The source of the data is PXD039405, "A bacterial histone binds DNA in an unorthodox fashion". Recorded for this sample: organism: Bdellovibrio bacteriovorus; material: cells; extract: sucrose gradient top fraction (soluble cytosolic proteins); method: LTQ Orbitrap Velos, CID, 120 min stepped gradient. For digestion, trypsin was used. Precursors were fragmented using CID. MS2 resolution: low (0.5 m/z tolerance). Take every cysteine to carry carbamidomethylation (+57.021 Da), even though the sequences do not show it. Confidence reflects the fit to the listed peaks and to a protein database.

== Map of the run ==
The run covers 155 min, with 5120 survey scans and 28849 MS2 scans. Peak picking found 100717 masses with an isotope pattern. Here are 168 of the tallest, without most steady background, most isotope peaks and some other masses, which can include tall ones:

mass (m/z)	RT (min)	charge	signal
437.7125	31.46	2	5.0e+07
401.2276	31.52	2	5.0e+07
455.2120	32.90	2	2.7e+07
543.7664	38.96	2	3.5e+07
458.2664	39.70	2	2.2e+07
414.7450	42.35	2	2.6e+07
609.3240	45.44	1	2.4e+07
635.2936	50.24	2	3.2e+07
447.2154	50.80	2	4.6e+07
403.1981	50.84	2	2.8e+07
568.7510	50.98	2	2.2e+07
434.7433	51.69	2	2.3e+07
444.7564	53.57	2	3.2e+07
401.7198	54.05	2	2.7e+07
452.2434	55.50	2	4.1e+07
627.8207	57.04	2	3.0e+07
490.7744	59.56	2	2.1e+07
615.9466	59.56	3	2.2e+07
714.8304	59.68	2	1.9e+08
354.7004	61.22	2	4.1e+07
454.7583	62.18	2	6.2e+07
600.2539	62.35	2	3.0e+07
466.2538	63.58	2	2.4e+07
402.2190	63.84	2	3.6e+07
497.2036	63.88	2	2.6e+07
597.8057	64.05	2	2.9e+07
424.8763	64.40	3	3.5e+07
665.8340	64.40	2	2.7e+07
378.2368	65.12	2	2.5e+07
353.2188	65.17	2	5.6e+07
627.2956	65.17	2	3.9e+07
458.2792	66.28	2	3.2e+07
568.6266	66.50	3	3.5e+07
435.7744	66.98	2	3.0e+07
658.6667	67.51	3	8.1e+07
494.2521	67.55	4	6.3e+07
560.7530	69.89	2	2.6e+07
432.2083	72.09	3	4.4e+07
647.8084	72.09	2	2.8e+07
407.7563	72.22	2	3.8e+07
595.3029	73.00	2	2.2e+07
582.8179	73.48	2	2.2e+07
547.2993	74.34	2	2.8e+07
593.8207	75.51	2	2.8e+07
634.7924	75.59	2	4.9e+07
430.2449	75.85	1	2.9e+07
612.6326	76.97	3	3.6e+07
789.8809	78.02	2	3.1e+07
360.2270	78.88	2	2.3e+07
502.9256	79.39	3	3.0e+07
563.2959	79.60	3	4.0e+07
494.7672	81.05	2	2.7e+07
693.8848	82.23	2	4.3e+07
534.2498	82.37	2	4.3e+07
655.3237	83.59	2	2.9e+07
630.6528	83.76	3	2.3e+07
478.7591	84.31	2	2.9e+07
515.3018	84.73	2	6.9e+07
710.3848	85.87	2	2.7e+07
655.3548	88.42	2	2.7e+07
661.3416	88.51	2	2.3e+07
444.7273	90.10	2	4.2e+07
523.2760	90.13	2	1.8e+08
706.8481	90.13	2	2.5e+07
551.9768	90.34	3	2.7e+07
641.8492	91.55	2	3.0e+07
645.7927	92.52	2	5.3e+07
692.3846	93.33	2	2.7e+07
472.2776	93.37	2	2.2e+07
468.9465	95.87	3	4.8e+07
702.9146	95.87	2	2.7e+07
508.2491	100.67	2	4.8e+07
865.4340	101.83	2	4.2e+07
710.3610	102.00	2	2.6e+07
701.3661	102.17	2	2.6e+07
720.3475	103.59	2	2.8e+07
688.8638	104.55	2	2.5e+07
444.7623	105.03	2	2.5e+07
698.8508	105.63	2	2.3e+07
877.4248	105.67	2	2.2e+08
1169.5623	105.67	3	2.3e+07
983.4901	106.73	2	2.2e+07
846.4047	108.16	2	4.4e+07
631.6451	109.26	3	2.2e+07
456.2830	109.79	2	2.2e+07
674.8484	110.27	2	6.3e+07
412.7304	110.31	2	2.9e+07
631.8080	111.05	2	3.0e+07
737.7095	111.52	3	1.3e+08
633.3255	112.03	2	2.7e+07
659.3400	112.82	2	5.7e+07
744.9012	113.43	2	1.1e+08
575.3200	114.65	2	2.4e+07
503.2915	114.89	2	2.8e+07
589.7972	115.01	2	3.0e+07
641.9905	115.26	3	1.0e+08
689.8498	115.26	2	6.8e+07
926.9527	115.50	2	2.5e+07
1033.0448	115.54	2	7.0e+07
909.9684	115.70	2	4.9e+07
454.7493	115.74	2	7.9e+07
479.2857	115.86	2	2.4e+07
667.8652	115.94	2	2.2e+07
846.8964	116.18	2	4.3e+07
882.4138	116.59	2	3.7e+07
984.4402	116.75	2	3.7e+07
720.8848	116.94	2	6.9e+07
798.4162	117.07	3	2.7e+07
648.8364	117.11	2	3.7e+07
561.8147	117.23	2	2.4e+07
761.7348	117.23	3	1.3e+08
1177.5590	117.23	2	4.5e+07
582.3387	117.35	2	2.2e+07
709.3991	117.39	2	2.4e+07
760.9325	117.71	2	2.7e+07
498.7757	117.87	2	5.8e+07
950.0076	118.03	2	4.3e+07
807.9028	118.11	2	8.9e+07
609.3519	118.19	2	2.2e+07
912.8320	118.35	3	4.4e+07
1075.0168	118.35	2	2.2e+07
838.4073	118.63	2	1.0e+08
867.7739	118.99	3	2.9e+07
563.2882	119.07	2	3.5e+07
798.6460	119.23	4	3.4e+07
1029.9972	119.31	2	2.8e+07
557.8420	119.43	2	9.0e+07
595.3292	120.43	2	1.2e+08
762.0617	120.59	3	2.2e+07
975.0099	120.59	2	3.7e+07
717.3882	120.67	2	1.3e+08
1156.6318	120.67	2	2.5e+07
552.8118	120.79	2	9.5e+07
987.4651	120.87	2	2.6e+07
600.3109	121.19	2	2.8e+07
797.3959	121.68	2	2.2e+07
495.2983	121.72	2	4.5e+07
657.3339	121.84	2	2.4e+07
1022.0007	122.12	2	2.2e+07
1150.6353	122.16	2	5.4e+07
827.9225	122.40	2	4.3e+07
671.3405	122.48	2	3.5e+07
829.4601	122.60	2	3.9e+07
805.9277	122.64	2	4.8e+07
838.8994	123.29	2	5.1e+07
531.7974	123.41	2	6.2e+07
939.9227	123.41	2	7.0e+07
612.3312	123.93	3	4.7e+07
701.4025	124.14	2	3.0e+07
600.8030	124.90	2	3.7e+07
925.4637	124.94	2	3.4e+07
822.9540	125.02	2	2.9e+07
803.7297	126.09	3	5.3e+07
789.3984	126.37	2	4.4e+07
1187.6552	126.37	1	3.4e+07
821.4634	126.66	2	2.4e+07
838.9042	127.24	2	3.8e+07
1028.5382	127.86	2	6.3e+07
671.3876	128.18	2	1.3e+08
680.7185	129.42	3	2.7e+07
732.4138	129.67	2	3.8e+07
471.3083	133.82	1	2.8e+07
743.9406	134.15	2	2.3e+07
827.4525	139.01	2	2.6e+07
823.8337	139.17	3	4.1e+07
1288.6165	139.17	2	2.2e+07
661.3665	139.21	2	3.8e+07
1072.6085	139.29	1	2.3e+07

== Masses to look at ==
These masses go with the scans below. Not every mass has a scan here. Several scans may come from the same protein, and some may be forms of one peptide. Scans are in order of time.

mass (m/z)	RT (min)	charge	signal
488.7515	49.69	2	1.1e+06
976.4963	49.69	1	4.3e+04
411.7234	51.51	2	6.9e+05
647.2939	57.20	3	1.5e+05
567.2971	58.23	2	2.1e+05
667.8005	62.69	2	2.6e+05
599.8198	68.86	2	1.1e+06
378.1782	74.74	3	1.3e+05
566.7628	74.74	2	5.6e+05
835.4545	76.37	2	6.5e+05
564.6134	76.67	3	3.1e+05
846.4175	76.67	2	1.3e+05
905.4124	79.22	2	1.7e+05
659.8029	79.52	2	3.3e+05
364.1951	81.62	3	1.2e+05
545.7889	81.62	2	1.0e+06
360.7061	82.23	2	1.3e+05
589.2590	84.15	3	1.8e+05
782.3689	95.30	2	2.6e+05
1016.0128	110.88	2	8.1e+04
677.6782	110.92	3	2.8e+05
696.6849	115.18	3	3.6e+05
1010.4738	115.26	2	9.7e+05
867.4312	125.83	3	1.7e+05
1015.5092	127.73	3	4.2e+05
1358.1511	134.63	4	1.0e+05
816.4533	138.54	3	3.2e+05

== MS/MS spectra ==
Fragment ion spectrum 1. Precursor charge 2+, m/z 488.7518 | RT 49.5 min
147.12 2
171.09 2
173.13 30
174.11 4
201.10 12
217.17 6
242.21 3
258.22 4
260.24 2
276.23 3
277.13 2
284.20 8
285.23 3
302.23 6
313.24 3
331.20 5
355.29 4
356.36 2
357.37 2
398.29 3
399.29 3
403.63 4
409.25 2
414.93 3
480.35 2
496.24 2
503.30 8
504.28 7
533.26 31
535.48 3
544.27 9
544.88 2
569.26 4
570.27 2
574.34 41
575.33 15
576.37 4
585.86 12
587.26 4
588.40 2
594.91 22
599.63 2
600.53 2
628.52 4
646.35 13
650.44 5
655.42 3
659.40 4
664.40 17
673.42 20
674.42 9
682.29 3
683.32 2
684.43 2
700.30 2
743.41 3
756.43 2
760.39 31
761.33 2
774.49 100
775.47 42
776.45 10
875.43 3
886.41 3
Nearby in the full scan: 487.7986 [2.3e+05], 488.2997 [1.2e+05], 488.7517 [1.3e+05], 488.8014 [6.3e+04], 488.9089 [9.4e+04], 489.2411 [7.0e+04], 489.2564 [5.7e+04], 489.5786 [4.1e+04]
Explained peaks:
y_1 +K 147.12
y_2 +E 276.23
y_5 +SGI 533.26
y_6 +L 646.35
y_7 +N 760.39
y_8 +D 875.43
b_2 +TD 217.17
b_3 +N 331.20
y_7-NH3 743.41
b_3-H2O 313.24
a_7 673.42
y_7 M+1 761.33
Sequence: TDNLSGIEK (confidence 0.99)
Source protein: Phospholipase D family protein (Bd1516, Q6MMV7)

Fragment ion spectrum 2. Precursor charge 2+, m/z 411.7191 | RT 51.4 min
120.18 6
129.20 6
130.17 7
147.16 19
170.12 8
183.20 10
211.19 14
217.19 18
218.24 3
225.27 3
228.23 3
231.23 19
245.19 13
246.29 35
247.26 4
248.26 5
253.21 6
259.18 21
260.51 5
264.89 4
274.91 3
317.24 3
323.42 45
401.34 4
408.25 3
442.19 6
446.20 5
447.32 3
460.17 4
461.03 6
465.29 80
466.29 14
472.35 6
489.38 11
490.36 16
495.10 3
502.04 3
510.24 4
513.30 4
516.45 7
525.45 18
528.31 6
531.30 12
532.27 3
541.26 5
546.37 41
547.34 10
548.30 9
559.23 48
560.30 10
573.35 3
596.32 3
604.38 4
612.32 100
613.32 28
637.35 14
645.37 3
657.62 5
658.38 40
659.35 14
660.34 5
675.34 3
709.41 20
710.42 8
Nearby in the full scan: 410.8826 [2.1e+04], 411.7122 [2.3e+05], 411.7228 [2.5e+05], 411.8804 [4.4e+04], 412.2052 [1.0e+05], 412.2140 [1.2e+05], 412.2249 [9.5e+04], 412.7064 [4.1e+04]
Explained peaks: -
Sequence: not identified

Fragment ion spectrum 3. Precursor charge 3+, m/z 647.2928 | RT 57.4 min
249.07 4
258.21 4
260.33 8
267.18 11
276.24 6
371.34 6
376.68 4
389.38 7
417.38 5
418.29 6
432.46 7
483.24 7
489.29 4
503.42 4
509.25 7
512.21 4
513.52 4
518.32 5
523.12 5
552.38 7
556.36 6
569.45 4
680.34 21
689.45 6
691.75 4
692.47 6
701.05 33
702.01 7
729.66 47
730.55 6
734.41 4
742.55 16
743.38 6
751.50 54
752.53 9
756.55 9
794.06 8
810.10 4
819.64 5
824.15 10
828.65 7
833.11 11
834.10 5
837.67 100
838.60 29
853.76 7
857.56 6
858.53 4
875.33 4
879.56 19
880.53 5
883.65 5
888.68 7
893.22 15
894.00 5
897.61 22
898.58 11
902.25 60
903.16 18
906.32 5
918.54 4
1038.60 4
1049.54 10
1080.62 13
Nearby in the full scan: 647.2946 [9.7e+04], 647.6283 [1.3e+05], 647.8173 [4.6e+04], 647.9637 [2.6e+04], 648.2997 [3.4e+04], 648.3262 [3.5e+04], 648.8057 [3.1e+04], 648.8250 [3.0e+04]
Explained peaks:
y_2 +EK 276.24
y_6 742.55
y_9++ +PGE 513.52
y_12++ +LRY 729.66
y_13++ +E 794.06
y_14++ +S 837.67
y_15++ +E 902.25
b_2 +HE 267.18
b_4 +SE 483.24
b_12++ 701.05
b_13++ +T 751.50
b_14++ +Y 833.11
y_15-H2O++ 893.22
b_14-H2O++ 824.15
b_15++ or b_7-H2O 897.61
y_6 M+1 743.38
Sequence: HESELRYPGESDTYEK (confidence 0.99)
Source protein: Polysaccharide deacetylase-related protein (Bd0073, Q6MRK5)

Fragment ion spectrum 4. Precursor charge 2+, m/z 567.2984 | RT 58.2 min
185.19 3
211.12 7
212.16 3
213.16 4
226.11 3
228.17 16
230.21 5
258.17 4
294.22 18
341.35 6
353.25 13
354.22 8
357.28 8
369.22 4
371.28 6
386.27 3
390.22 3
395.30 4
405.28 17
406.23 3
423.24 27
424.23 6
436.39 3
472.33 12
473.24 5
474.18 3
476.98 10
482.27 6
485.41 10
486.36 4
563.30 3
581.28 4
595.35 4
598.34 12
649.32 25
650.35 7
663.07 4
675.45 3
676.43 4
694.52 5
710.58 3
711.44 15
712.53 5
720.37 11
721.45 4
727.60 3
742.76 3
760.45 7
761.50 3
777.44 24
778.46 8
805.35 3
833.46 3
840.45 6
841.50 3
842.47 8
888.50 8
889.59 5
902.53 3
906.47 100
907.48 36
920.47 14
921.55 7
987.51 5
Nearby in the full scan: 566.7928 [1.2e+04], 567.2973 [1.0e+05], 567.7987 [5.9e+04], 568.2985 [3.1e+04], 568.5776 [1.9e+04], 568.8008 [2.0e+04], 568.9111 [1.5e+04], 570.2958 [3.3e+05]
Explained peaks:
y_2 +M(+15.99)K 294.22
y_3 +E 423.24
y_5 +LL 649.32
y_6 +Q 777.44
y_7 +E 906.47
b_2 +VQ 228.17
b_3 +E 357.28
b_4 +Q 485.41
b_5 +L 598.34
b_6 +L 711.44
b_7 +E 840.45
b_8 +M(+15.99) 987.51
y_3-H2O 405.28
y_6-NH3 760.45
y_7-H2O 888.50
b_2-NH3 211.12
b_5-NH3 581.28
y_3 M+1 424.23
b_4 M+1 486.36
y_5 M+1 650.35
b_6 M+1 712.53
y_6-NH3 M+1 761.50
y_6 M+1 778.46
b_7 M+1 841.50
y_7-H2O M+1 889.59
y_7 M+1 907.48
Sequence: VQEQLLEM(+15.99)K (confidence 0.99)
Source protein: Phospholipase D family protein (Bd1516, Q6MMV7)

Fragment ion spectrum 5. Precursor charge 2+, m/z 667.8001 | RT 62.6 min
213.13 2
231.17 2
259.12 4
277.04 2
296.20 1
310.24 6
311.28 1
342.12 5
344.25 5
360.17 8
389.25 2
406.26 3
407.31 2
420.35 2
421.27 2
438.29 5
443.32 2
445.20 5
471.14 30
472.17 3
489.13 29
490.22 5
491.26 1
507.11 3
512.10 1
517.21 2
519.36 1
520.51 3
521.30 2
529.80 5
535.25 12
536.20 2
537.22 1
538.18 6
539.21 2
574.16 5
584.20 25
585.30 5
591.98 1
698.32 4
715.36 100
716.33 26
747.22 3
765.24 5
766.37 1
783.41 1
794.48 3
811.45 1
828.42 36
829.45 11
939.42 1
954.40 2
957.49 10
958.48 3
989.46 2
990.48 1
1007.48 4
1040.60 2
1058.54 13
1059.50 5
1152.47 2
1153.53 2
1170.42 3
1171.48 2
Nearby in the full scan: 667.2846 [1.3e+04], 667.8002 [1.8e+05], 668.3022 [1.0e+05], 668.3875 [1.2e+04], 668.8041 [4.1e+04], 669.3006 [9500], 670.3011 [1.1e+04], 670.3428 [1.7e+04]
Explained peaks:
y_2 +YK 310.24
y_3 +Q 438.29
y_5 +YN 715.36
y_6 +I 828.42
y_7 +E 957.49
y_8 +T 1058.54
y_8++ 529.80
b_2 +EM(+15.99) 277.04
b_4 +TE 507.11
y_3-NH3 421.27
y_4-NH3 535.25
y_5-NH3 698.32
b_2-H2O 259.12
b_3-H2O 360.17
b_4-H2O 489.13
b_6-H2O 765.24
b_8-H2O 1007.48
b_9-H2O 1170.42
y_4-NH3 M+1 536.20
y_5 M+1 716.33
b_6-H2O M+1 766.37
y_6 M+1 829.45
y_7 M+1 958.48
y_8 M+1 1059.50
Sequence: EM(+15.99)TEIYNQYK (confidence 0.99)
Source protein: Phospholipase D family protein (Bd1516, Q6MMV7)

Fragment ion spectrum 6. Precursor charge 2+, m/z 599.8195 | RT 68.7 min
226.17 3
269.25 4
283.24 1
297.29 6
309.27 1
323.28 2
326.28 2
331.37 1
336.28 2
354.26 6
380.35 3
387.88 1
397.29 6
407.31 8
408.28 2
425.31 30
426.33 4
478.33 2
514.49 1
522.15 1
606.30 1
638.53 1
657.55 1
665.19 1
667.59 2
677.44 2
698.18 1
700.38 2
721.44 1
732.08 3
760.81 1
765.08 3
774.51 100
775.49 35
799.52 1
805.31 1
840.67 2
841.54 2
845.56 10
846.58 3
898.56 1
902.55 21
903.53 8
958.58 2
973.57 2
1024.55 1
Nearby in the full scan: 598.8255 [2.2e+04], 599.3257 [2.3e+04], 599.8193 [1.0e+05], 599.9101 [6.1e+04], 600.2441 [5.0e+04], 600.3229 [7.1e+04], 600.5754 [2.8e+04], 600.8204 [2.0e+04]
Explained peaks:
y_4 478.33
y_7 +PAQ 774.51
y_8 +A 845.56
y_9 +G 902.55
y_10 +A 973.57
b_3 +AGP 226.17
b_4 +A 297.29
b_5 +G 354.26
b_6 +A 425.31
b_9 +PAQ 721.44
b_6-H2O 407.31
a_4 269.25
a_6 397.29
b_6-H2O M+1 408.28
b_6 M+1 426.33
y_7 M+1 775.49
y_8 M+1 846.58
y_9 M+1 903.53
Sequence: AGPAGAPAQFGVR (confidence 0.99)
Source protein: Phospholipase D family protein (Bd1516, Q6MMV7)

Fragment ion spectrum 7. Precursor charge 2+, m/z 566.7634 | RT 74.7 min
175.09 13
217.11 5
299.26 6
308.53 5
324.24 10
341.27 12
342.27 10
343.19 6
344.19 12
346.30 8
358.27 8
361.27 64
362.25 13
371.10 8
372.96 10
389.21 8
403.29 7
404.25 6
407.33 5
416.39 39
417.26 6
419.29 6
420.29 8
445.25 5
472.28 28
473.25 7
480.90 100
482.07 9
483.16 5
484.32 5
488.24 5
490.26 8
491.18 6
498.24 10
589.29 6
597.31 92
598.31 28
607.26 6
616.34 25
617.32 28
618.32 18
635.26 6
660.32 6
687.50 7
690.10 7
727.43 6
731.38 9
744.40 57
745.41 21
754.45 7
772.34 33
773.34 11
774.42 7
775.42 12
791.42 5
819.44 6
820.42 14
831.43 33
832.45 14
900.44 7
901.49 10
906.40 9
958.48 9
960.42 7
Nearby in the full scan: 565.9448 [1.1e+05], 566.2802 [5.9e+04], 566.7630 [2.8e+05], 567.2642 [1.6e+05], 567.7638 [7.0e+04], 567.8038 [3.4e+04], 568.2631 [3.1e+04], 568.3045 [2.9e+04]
Explained peaks:
y_1 +R 175.09
y_2 +W 361.27
y_3 +H 498.24
y_4 +V 597.31
y_4++ 299.26
y_5 +F 744.40
y_5++ 372.96
y_6 +S 831.43
y_6++ 416.39
y_7 +E 960.42
y_7++ 480.90
b_4 389.21
b_6 +FV 635.26
b_7 +H 772.34
b_8 +W 958.48
y_2-NH3 344.19
y_5-NH3 727.43
b_4-H2O 371.10
b_6-H2O 617.32
b_7-H2O 754.45
a_6 607.26
y_2 M+1 362.25
y_4 M+1 598.31
y_5 M+1 745.41
b_7 M+1 773.34
y_6 M+1 832.45
Sequence: GDESFVHWR (confidence 0.99)
Source protein: Phospholipase D family protein (Bd1516, Q6MMV7)

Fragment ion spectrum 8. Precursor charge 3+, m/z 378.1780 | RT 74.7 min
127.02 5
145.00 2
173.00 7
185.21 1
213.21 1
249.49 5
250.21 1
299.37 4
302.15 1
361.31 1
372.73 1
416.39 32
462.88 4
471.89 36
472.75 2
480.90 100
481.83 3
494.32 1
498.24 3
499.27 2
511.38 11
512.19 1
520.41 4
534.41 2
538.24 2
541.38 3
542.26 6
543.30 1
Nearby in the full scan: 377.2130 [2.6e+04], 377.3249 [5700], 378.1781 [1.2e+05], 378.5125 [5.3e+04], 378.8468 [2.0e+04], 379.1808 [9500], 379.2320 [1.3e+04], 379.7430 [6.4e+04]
The same neutral mass as scan 7, at another charge and at about the same time. Recurring here: that scan's y_3, y_4++, y_6++ and y_7++.
Explained peaks:
y_3 +HWR 498.24
y_4++ +V 299.37
y_6++ +SF 416.39
y_7++ +E 480.90
b_2 +GD 173.00
y_7-H2O++ 471.89
Sequence: GDESFVHWR (confidence 0.99)
Source protein: Phospholipase D family protein (Bd1516, Q6MMV7)

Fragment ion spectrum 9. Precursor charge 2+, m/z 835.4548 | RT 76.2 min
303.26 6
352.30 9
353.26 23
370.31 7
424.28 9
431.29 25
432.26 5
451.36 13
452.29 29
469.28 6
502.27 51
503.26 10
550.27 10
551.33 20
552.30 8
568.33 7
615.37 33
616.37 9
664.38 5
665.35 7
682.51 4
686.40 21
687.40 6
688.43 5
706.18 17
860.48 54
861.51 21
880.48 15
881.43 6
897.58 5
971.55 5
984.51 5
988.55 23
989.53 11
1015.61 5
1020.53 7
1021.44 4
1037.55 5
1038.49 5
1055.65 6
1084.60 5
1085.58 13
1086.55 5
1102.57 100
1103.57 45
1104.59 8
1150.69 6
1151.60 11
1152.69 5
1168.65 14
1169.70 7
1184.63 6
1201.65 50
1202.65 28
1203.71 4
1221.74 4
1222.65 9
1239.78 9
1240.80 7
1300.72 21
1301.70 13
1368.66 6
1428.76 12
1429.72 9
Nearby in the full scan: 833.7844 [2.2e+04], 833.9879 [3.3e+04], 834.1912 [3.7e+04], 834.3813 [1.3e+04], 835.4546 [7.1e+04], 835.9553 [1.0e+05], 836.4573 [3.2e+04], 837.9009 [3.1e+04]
Explained peaks:
y_2 +QR 303.26
y_3 +Q 431.29
y_4 +A 502.27
y_5 +L 615.37
y_6 +A 686.40
y_8 +SS 860.48
y_9 +Q 988.55
y_10 +N 1102.57
y_11 +V 1201.65
y_12 +V 1300.72
y_13 +Q 1428.76
b_3 +QLQ 370.31
b_4 +V 469.28
b_5 +V 568.33
b_6 +N 682.51
b_8 +QS 897.58
b_9 +S 984.51
b_10 +A 1055.65
b_11 +L 1168.65
b_12 +A 1239.78
y_9-NH3 971.55
y_10-H2O 1084.60
y_10-NH3 1085.58
y_11-NH3 1184.63
b_3-H2O 352.30
b_3-NH3 353.26
b_4-H2O 451.36
b_4-NH3 452.29
b_5-H2O 550.27
b_5-NH3 551.33
b_6-H2O 664.38
b_6-NH3 665.35
b_8-NH3 880.48
b_10-H2O 1037.55
b_10-NH3 1038.49
b_11-H2O 1150.69
b_11-NH3 1151.60
b_12-H2O 1221.74
b_12-NH3 1222.65
y_3 M+1 432.26
y_4 M+1 503.26
b_5-NH3 M+1 552.30
y_5 M+1 616.37
y_6 M+1 687.40
y_8 M+1 861.51
b_8-NH3 M+1 881.43
y_9 M+1 989.53
y_10-NH3 M+1 1086.55
y_10 M+1 1103.57
b_11-NH3 M+1 1152.69
b_11 M+1 1169.70
y_11 M+1 1202.65
b_12 M+1 1240.80
y_12 M+1 1301.70
y_13 M+1 1429.72
Sequence: QLQVVNQSSALAQQR (confidence 0.99)
Source protein: Phospholipase D family protein (Bd1516, Q6MMV7)

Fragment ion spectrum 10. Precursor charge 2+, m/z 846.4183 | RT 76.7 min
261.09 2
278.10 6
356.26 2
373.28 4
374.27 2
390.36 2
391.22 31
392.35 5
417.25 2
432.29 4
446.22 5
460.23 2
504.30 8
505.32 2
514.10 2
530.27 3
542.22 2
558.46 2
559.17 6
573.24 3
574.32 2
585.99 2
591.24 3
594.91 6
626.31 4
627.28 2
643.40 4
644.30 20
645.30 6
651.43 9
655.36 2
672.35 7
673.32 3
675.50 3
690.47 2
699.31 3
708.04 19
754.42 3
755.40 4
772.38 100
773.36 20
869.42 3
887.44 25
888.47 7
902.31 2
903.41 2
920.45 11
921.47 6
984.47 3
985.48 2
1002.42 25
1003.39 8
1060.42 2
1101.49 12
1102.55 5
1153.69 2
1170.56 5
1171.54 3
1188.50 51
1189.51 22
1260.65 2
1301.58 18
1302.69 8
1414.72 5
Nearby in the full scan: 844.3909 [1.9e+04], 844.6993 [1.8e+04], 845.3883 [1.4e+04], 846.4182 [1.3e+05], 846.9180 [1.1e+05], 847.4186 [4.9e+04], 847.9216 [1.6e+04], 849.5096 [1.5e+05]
Explained peaks:
y_3 +ERK 432.29
y_6 +PNE 772.38
y_7 +D 887.44
y_8 +D 1002.42
y_9 +V 1101.49
y_10 +S 1188.50
y_10++ 594.91
y_11 +I 1301.58
y_11++ 651.43
y_12 +L 1414.72
y_12++ 708.04
b_2 +NY 278.10
b_3 +L 391.22
b_4 +I 504.30
b_5 +S 591.24
b_6 +V 690.47
b_8 +DD 920.45
b_11 +PNE 1260.65
y_6-H2O 754.42
y_6-NH3 755.40
y_7-H2O 869.42
y_8-H2O 984.47
y_10-H2O 1170.56
b_2-NH3 261.09
b_3-H2O 373.28
b_5-H2O 573.24
b_6-H2O 672.35
b_3 M+1 392.35
b_4 M+1 505.32
y_6 M+1 773.36
y_7 M+1 888.47
b_8 M+1 921.47
y_8 M+1 1003.39
y_9 M+1 1102.55
y_10 M+1 1189.51
y_11 M+1 1302.69
Sequence: NYLISVDDPNEERK (confidence 0.99)
Source protein: Phospholipase D family protein (Bd1516, Q6MMV7)

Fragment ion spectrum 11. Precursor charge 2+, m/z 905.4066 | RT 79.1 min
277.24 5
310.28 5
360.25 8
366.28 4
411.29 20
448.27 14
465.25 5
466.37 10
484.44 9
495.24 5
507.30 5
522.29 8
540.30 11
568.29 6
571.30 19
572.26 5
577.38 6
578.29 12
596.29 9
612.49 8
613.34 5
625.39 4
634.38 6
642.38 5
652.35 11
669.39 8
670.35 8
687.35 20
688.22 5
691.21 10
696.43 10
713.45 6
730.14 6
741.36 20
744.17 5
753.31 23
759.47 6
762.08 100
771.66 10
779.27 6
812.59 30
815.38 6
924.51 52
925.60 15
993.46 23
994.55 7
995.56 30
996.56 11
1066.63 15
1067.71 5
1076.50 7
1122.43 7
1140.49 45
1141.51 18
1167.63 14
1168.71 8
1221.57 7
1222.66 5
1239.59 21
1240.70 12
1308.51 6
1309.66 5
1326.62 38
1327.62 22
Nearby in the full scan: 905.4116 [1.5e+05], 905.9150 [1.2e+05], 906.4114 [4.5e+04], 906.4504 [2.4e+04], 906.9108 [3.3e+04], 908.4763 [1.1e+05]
Explained peaks:
y_3 +SWR 448.27
y_4 +E 577.38
y_5 +N 691.21
y_8 +TSN 993.46
y_9 +M(+15.99) 1140.49
y_10 +V 1239.59
y_11 +S 1326.62
y_12++ +V 713.45
y_13++ +P 762.08
y_14++ +T 812.59
b_5 484.44
b_6 +S 571.30
b_7 +V 670.35
y_9-H2O 1122.43
y_10-H2O 1221.57
y_11-H2O 1308.51
b_5-H2O 466.37
b_7-H2O 652.35
a_7 642.38
b_6 M+1 572.26
y_8 M+1 994.55
y_9 M+1 1141.51
y_10-H2O M+1 1222.66
y_10 M+1 1240.70
y_11 M+1 1327.62
Sequence: ADTPVSVM(+15.99)TSNNESWR (confidence 0.99)
Source protein: Phospholipase D family protein (Bd1516, Q6MMV7)

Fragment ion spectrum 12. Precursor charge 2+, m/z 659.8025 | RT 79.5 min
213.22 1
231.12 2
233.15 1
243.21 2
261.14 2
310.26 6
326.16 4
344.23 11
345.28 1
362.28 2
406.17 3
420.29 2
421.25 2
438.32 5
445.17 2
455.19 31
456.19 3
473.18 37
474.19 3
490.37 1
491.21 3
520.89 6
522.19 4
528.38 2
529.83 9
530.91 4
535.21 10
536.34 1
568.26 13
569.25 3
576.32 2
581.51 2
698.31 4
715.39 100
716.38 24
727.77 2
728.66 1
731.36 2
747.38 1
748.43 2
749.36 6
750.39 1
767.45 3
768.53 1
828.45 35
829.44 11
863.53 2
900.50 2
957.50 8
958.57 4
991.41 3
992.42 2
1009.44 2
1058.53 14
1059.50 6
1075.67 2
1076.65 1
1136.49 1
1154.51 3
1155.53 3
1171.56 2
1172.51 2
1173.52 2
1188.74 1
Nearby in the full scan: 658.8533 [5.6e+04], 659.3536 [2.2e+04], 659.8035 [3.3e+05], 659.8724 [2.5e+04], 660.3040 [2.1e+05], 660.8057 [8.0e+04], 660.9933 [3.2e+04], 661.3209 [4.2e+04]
Compared with scan 5, the neutral mass is about 16.00 Da lighter. The peaks in common include scan 5's y_2, y_3, y_5, y_6, y_7, y_8 and y_8++. Shifted by that mass: scan 5's b_4 to 491.21.
Explained peaks:
y_2 +YK 310.26
y_3 +Q 438.32
y_5 +YN 715.39
y_6 +I 828.45
y_7 +E 957.50
y_8 +T 1058.53
y_8++ 529.83
b_4 491.21
b_6 +IY 767.45
b_8 +NQ 1009.44
y_3-NH3 421.25
y_4-NH3 535.21
y_5-NH3 698.31
y_8-H2O++ 520.89
b_2-H2O 243.21
b_3-H2O 344.23
b_4-H2O 473.18
b_6-H2O 749.36
b_8-H2O 991.41
b_9-H2O 1154.51
a_5 576.32
y_4-NH3 M+1 536.34
y_5 M+1 716.38
b_6-H2O M+1 750.39
b_6 M+1 768.53
y_6 M+1 829.44
y_7 M+1 958.57
y_8 M+1 1059.50
Sequence: EMTEIYNQYK (confidence 0.99)
Source protein: Phospholipase D family protein (Bd1516, Q6MMV7)

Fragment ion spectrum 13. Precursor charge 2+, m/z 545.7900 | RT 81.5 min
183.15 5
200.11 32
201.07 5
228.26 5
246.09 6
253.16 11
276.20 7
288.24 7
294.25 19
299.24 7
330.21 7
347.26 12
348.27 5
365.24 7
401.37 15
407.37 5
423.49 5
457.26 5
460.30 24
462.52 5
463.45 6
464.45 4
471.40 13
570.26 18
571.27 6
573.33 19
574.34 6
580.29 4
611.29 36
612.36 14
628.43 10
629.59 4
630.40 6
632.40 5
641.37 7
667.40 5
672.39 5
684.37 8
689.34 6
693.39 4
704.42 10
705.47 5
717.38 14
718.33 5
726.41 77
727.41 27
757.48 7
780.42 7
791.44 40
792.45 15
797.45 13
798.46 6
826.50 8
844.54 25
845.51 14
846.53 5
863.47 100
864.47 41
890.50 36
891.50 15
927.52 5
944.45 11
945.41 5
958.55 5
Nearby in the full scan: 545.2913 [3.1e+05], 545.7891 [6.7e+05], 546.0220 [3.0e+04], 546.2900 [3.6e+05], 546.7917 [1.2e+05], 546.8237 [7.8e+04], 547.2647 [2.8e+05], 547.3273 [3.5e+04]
Explained peaks:
y_2 +FK 294.25
y_3 +I 407.37
y_5 +GF 611.29
y_6 +D 726.41
y_7 +H 863.47
b_2 +NI 228.26
b_3 +H 365.24
b_6 +DGF 684.37
b_7 +I 797.45
b_8 +F 944.45
y_2-H2O 276.20
y_8-H2O 958.55
b_3-H2O 347.26
b_6-NH3 667.40
b_7-NH3 780.42
b_8-NH3 927.52
a_2 200.11
y_5 M+1 612.36
y_6 M+1 727.41
b_7 M+1 798.46
y_7 M+1 864.47
b_8 M+1 945.41
Sequence: NIHDGFIFK (confidence 0.99)
Source protein: Phospholipase D family protein (Bd1516, Q6MMV7)

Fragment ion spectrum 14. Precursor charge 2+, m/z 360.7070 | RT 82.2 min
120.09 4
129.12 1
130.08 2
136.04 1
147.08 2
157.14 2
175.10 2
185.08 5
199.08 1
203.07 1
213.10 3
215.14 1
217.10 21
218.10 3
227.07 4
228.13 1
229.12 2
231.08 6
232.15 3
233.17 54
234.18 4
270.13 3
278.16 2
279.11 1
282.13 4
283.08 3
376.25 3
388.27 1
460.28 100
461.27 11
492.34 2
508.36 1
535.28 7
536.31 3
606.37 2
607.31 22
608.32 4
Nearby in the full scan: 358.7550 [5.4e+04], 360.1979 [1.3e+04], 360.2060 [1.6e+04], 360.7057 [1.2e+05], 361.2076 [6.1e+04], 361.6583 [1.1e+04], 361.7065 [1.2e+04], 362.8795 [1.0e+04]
Explained peaks:
y_6 607.31
b_2 +LA 185.08
b_4 +FQ 460.28
Imm-F 120.09
b_4 M+1 461.27
y_6 M+1 608.32
Sequence: LAFQGGK (confidence 0.35); or something unlisted (confidence 0.65)
Source protein: Lysine 2,3-aminomutase (AZI87_04155, A0A162GLL8), if the peptide is right

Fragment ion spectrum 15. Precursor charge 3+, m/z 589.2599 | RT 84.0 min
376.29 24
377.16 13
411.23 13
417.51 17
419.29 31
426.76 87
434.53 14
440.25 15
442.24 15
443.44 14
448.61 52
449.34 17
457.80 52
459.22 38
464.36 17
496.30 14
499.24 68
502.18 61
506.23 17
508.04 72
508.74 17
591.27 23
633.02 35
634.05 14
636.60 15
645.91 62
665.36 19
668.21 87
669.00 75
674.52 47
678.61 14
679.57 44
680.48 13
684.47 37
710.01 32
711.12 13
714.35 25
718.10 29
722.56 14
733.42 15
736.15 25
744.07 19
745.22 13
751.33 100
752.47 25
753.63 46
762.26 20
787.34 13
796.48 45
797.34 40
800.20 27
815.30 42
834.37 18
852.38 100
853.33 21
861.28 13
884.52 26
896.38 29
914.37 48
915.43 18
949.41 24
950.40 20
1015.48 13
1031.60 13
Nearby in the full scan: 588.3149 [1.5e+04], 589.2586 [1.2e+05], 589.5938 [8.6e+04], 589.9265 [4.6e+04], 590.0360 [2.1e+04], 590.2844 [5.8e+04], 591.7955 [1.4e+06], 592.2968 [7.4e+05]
Explained peaks:
y_3 +PFR 419.29
y_5 +DG 591.27
y_6 +C 751.33
y_6++ 376.29
y_7 +T 852.38
y_7++ 426.76
b_7 815.30
b_8 +V 914.37
b_8++ 457.80
b_9 +T 1015.48
b_11++ +CD 645.91
b_12++ +G 674.52
b_14++ +PF 796.48
b_8-H2O 896.38
y_6 M+1 752.47
y_7 M+1 853.33
b_8 M+1 915.43
Sequence: NEHFDATVTCDGPFR (confidence 0.99)
Source protein: Phospholipase D family protein (Bd1516, Q6MMV7)

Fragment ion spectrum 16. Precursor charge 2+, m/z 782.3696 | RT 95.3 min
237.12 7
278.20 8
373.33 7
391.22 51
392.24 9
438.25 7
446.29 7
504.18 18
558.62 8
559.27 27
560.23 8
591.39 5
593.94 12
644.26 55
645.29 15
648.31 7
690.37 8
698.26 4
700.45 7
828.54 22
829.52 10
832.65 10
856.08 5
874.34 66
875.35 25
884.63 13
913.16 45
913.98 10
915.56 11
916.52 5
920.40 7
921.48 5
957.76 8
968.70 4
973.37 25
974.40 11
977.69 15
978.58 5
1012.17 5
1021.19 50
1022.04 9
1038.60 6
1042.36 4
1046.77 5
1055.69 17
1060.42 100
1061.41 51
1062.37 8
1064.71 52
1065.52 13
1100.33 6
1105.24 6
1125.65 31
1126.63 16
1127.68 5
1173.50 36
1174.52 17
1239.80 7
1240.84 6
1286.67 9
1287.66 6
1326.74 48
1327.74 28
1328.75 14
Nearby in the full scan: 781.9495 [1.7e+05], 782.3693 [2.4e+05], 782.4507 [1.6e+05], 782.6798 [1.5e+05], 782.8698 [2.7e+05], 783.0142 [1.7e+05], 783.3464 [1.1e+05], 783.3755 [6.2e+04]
Relative to scan 10, the neutral mass is about 128.10 Da lighter. Recurring here: that scan's b_2, b_3, b_4, b_5, b_6 and b_8. Moved by the same mass: scan 10's y_6 to 644.26 (y_5 here), y_8 to 874.34 (y_7 here), y_9 to 973.37 (y_8 here), y_10 to 1060.42 (y_9 here), y_11 to 1173.50 (y_10 here).
Explained peaks:
y_5 644.26
y_7 +DD 874.34
y_8 +V 973.37
y_9 +S 1060.42
y_10 +I 1173.50
y_11 +L 1286.67
b_2 +NY 278.20
b_3 +L 391.22
b_4 +I 504.18
b_5 +S 591.39
b_6 +V 690.37
b_8 +DD 920.40
y_9-H2O 1042.36
b_3 M+1 392.24
y_5 M+1 645.29
y_7 M+1 875.35
b_8 M+1 921.48
y_8 M+1 974.40
y_9 M+1 1061.41
y_10 M+1 1174.52
y_11 M+1 1287.66
Sequence: NYLISVDDPNEER (confidence 0.99)
Source protein: Phospholipase D family protein (Bd1516, Q6MMV7)

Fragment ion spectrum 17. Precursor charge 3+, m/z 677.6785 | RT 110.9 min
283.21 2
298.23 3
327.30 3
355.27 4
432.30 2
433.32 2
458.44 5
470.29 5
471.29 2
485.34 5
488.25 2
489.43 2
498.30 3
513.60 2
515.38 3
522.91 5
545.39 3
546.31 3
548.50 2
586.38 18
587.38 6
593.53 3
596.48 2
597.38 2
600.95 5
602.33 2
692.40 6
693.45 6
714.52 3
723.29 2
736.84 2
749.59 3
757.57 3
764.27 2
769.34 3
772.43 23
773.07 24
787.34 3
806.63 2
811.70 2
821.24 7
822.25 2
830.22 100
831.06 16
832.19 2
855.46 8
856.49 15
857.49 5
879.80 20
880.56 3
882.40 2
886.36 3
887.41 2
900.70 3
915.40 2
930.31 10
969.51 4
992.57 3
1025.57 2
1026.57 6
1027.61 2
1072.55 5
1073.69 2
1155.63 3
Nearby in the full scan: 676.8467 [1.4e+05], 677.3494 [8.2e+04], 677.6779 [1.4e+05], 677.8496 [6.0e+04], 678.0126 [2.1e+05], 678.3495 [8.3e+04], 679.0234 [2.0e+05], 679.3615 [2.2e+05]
Explained peaks:
y_4 489.43
y_5 +P 586.38
y_8 +SNK 915.40
y_9++ +E 522.91
y_14++ 830.22
y_15++ +V 879.80
y_16++ +T 930.31
b_5 488.25
b_7 +WI 787.34
b_5-H2O 470.29
b_7-H2O 769.34
b_8-H2O 882.40
y_5 M+1 587.38
Sequence: GDTVDWILSESNKPTVNR (confidence 0.99)
Source protein: Phospholipase D family protein (Bd1516, Q6MMV7)

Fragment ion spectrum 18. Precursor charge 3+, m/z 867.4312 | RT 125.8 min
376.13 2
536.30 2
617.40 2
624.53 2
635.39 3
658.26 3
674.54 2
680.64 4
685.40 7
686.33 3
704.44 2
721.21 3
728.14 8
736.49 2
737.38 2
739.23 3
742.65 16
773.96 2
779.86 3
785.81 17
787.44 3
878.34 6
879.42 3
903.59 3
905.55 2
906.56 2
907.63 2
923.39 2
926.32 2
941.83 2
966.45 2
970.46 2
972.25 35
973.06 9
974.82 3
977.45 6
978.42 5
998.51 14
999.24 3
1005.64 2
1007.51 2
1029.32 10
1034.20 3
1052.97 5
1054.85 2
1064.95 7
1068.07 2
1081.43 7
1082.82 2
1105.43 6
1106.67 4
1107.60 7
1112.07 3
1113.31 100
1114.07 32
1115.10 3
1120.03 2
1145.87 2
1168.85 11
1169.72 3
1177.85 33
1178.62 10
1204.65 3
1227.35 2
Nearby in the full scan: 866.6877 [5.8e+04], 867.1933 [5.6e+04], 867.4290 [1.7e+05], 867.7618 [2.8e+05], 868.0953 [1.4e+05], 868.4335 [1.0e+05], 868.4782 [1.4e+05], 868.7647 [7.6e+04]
Explained peaks:
y_7 878.34
y_8 +V 977.45
y_12++ 728.14
y_16++ 972.25
y_17++ +N 1029.32
y_19++ +PA 1113.31
y_19+++ 742.65
y_20++ +E 1177.85
b_3 +FVE 376.13
b_6 +PAN 658.26
y_20-H2O++ 1168.85
y_13++ or y_20+++ 785.81
y_7 M+1 879.42
Sequence: FVEPANPYLDLHNLVEGCLM(+15.99)PR (confidence 0.99)
Source protein: Phospholipase D family protein (Bd1516, Q6MMV7)

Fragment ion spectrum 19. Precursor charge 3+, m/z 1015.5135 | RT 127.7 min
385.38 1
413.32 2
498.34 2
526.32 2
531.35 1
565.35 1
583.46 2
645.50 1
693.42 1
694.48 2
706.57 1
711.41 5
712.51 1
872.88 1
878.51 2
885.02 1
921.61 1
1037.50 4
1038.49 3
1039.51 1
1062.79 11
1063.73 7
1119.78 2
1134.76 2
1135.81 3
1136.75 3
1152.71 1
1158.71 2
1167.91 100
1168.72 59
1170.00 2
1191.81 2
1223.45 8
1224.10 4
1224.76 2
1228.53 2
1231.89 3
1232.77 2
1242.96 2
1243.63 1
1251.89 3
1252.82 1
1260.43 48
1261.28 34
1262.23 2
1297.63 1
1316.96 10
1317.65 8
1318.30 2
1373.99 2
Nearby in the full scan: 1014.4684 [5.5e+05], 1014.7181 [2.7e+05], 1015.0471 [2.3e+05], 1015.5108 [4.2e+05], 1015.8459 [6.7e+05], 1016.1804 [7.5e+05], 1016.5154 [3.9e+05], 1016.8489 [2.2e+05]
Explained peaks:
y_9 1037.50
y_18++ 1062.79
y_20++ +PL 1167.91
y_21++ +Q 1231.89
y_22++ +G 1260.43
y_23++ +L 1316.96
b_5 526.32
b_7 +GQ 711.41
b_21++ 1170.00
y_20-H2O++ 1158.71
y_21-NH3++ 1223.45
b_7 M+1 712.51
y_9 M+1 1038.49
Sequence: AEVLLGQPLPSQFM(+15.99)DLHDPYAPLDFSK (confidence 0.90)
Source protein: Phospholipase D family protein (Bd1516, Q6MMV7)

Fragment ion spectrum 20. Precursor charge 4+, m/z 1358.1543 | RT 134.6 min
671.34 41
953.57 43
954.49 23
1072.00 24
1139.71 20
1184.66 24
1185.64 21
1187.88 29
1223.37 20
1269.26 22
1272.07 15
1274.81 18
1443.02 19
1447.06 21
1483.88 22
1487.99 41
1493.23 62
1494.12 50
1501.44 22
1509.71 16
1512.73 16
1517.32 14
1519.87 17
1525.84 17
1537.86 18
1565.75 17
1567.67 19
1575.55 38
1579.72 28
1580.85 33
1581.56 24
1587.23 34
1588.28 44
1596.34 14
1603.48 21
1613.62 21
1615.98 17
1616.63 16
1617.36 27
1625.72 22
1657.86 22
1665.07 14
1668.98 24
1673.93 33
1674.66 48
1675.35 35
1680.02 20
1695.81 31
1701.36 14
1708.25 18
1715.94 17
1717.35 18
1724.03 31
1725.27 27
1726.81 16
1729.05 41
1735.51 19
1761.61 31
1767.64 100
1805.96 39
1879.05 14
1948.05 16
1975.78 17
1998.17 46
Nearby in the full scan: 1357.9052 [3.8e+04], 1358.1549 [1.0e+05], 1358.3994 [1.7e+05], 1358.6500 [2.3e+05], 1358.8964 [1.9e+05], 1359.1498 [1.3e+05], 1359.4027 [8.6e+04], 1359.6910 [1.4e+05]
Explained peaks: -
Sequence: unidentified

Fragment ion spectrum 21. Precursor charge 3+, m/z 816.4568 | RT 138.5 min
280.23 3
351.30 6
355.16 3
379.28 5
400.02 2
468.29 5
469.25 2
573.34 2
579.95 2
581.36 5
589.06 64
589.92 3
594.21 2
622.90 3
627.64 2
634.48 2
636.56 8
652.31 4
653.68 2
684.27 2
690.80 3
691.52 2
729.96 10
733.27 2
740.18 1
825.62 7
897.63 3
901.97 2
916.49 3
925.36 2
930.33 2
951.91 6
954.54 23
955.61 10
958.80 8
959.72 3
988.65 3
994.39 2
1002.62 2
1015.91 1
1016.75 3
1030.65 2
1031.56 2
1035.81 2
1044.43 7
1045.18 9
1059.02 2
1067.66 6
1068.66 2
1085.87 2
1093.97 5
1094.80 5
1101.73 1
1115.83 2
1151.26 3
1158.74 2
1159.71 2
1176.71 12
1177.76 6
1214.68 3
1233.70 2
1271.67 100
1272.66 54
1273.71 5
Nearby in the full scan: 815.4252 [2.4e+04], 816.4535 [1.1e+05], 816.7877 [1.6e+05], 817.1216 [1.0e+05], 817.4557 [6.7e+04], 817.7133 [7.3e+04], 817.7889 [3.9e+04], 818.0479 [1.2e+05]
Explained peaks: -
Sequence: unknown

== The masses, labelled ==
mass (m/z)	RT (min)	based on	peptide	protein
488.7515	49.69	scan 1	TDNLSGIEK	Phospholipase D family protein (Q6MMV7)
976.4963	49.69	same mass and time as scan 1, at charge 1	TDNLSGIEK	Phospholipase D family protein (Q6MMV7)
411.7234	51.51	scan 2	unlabelled	-
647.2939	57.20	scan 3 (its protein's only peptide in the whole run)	HESELRYPGESDTYEK	Polysaccharide deacetylase-related protein (Q6MRK5) (rests on one peptide)
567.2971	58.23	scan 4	VQEQLLEM(+15.99)K	Phospholipase D family protein (Q6MMV7)
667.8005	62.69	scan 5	EM(+15.99)TEIYNQYK	Phospholipase D family protein (Q6MMV7)
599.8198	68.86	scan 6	AGPAGAPAQFGVR	Phospholipase D family protein (Q6MMV7)
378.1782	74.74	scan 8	GDESFVHWR	Phospholipase D family protein (Q6MMV7)
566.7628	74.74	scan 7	GDESFVHWR	Phospholipase D family protein (Q6MMV7)
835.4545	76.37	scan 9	QLQVVNQSSALAQQR	Phospholipase D family protein (Q6MMV7)
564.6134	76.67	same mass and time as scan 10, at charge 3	NYLISVDDPNEERK	Phospholipase D family protein (Q6MMV7)
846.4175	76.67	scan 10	NYLISVDDPNEERK	Phospholipase D family protein (Q6MMV7)
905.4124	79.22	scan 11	ADTPVSVM(+15.99)TSNNESWR	Phospholipase D family protein (Q6MMV7)
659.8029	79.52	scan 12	EMTEIYNQYK	Phospholipase D family protein (Q6MMV7)
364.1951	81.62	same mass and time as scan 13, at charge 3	NIHDGFIFK	Phospholipase D family protein (Q6MMV7)
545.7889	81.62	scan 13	NIHDGFIFK	Phospholipase D family protein (Q6MMV7)
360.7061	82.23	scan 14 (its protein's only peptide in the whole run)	LAFQGGK (only a guess)	Lysine 2,3-aminomutase (A0A162GLL8), if the peptide is right (rests on one peptide)
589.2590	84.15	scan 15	NEHFDATVTCDGPFR	Phospholipase D family protein (Q6MMV7)
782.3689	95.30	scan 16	NYLISVDDPNEER	Phospholipase D family protein (Q6MMV7)
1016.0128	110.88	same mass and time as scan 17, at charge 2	GDTVDWILSESNKPTVNR	Phospholipase D family protein (Q6MMV7)
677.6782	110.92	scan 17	GDTVDWILSESNKPTVNR	Phospholipase D family protein (Q6MMV7)
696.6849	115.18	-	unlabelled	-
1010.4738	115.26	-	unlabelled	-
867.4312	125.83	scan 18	FVEPANPYLDLHNLVEGCLM(+15.99)PR	Phospholipase D family protein (Q6MMV7)
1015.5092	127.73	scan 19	AEVLLGQPLPSQFM(+15.99)DLHDPYAPLDFSK	Phospholipase D family protein (Q6MMV7)
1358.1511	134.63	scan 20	unlabelled	-
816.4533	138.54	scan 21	unlabelled	-

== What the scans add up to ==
- Scans 1, 4, 5, 6, 7, 8, 9, 10, 11, 12, 13, 15, 16, 17, 18 and 19: 14 peptides of Phospholipase D family protein (Bd1516, Q6MMV7). These scans cover residues 110-124, 130-154, 186-214, 259-302, 335-361, 475-483, 499-507, 630-647 and 706-715 of its 742 residues.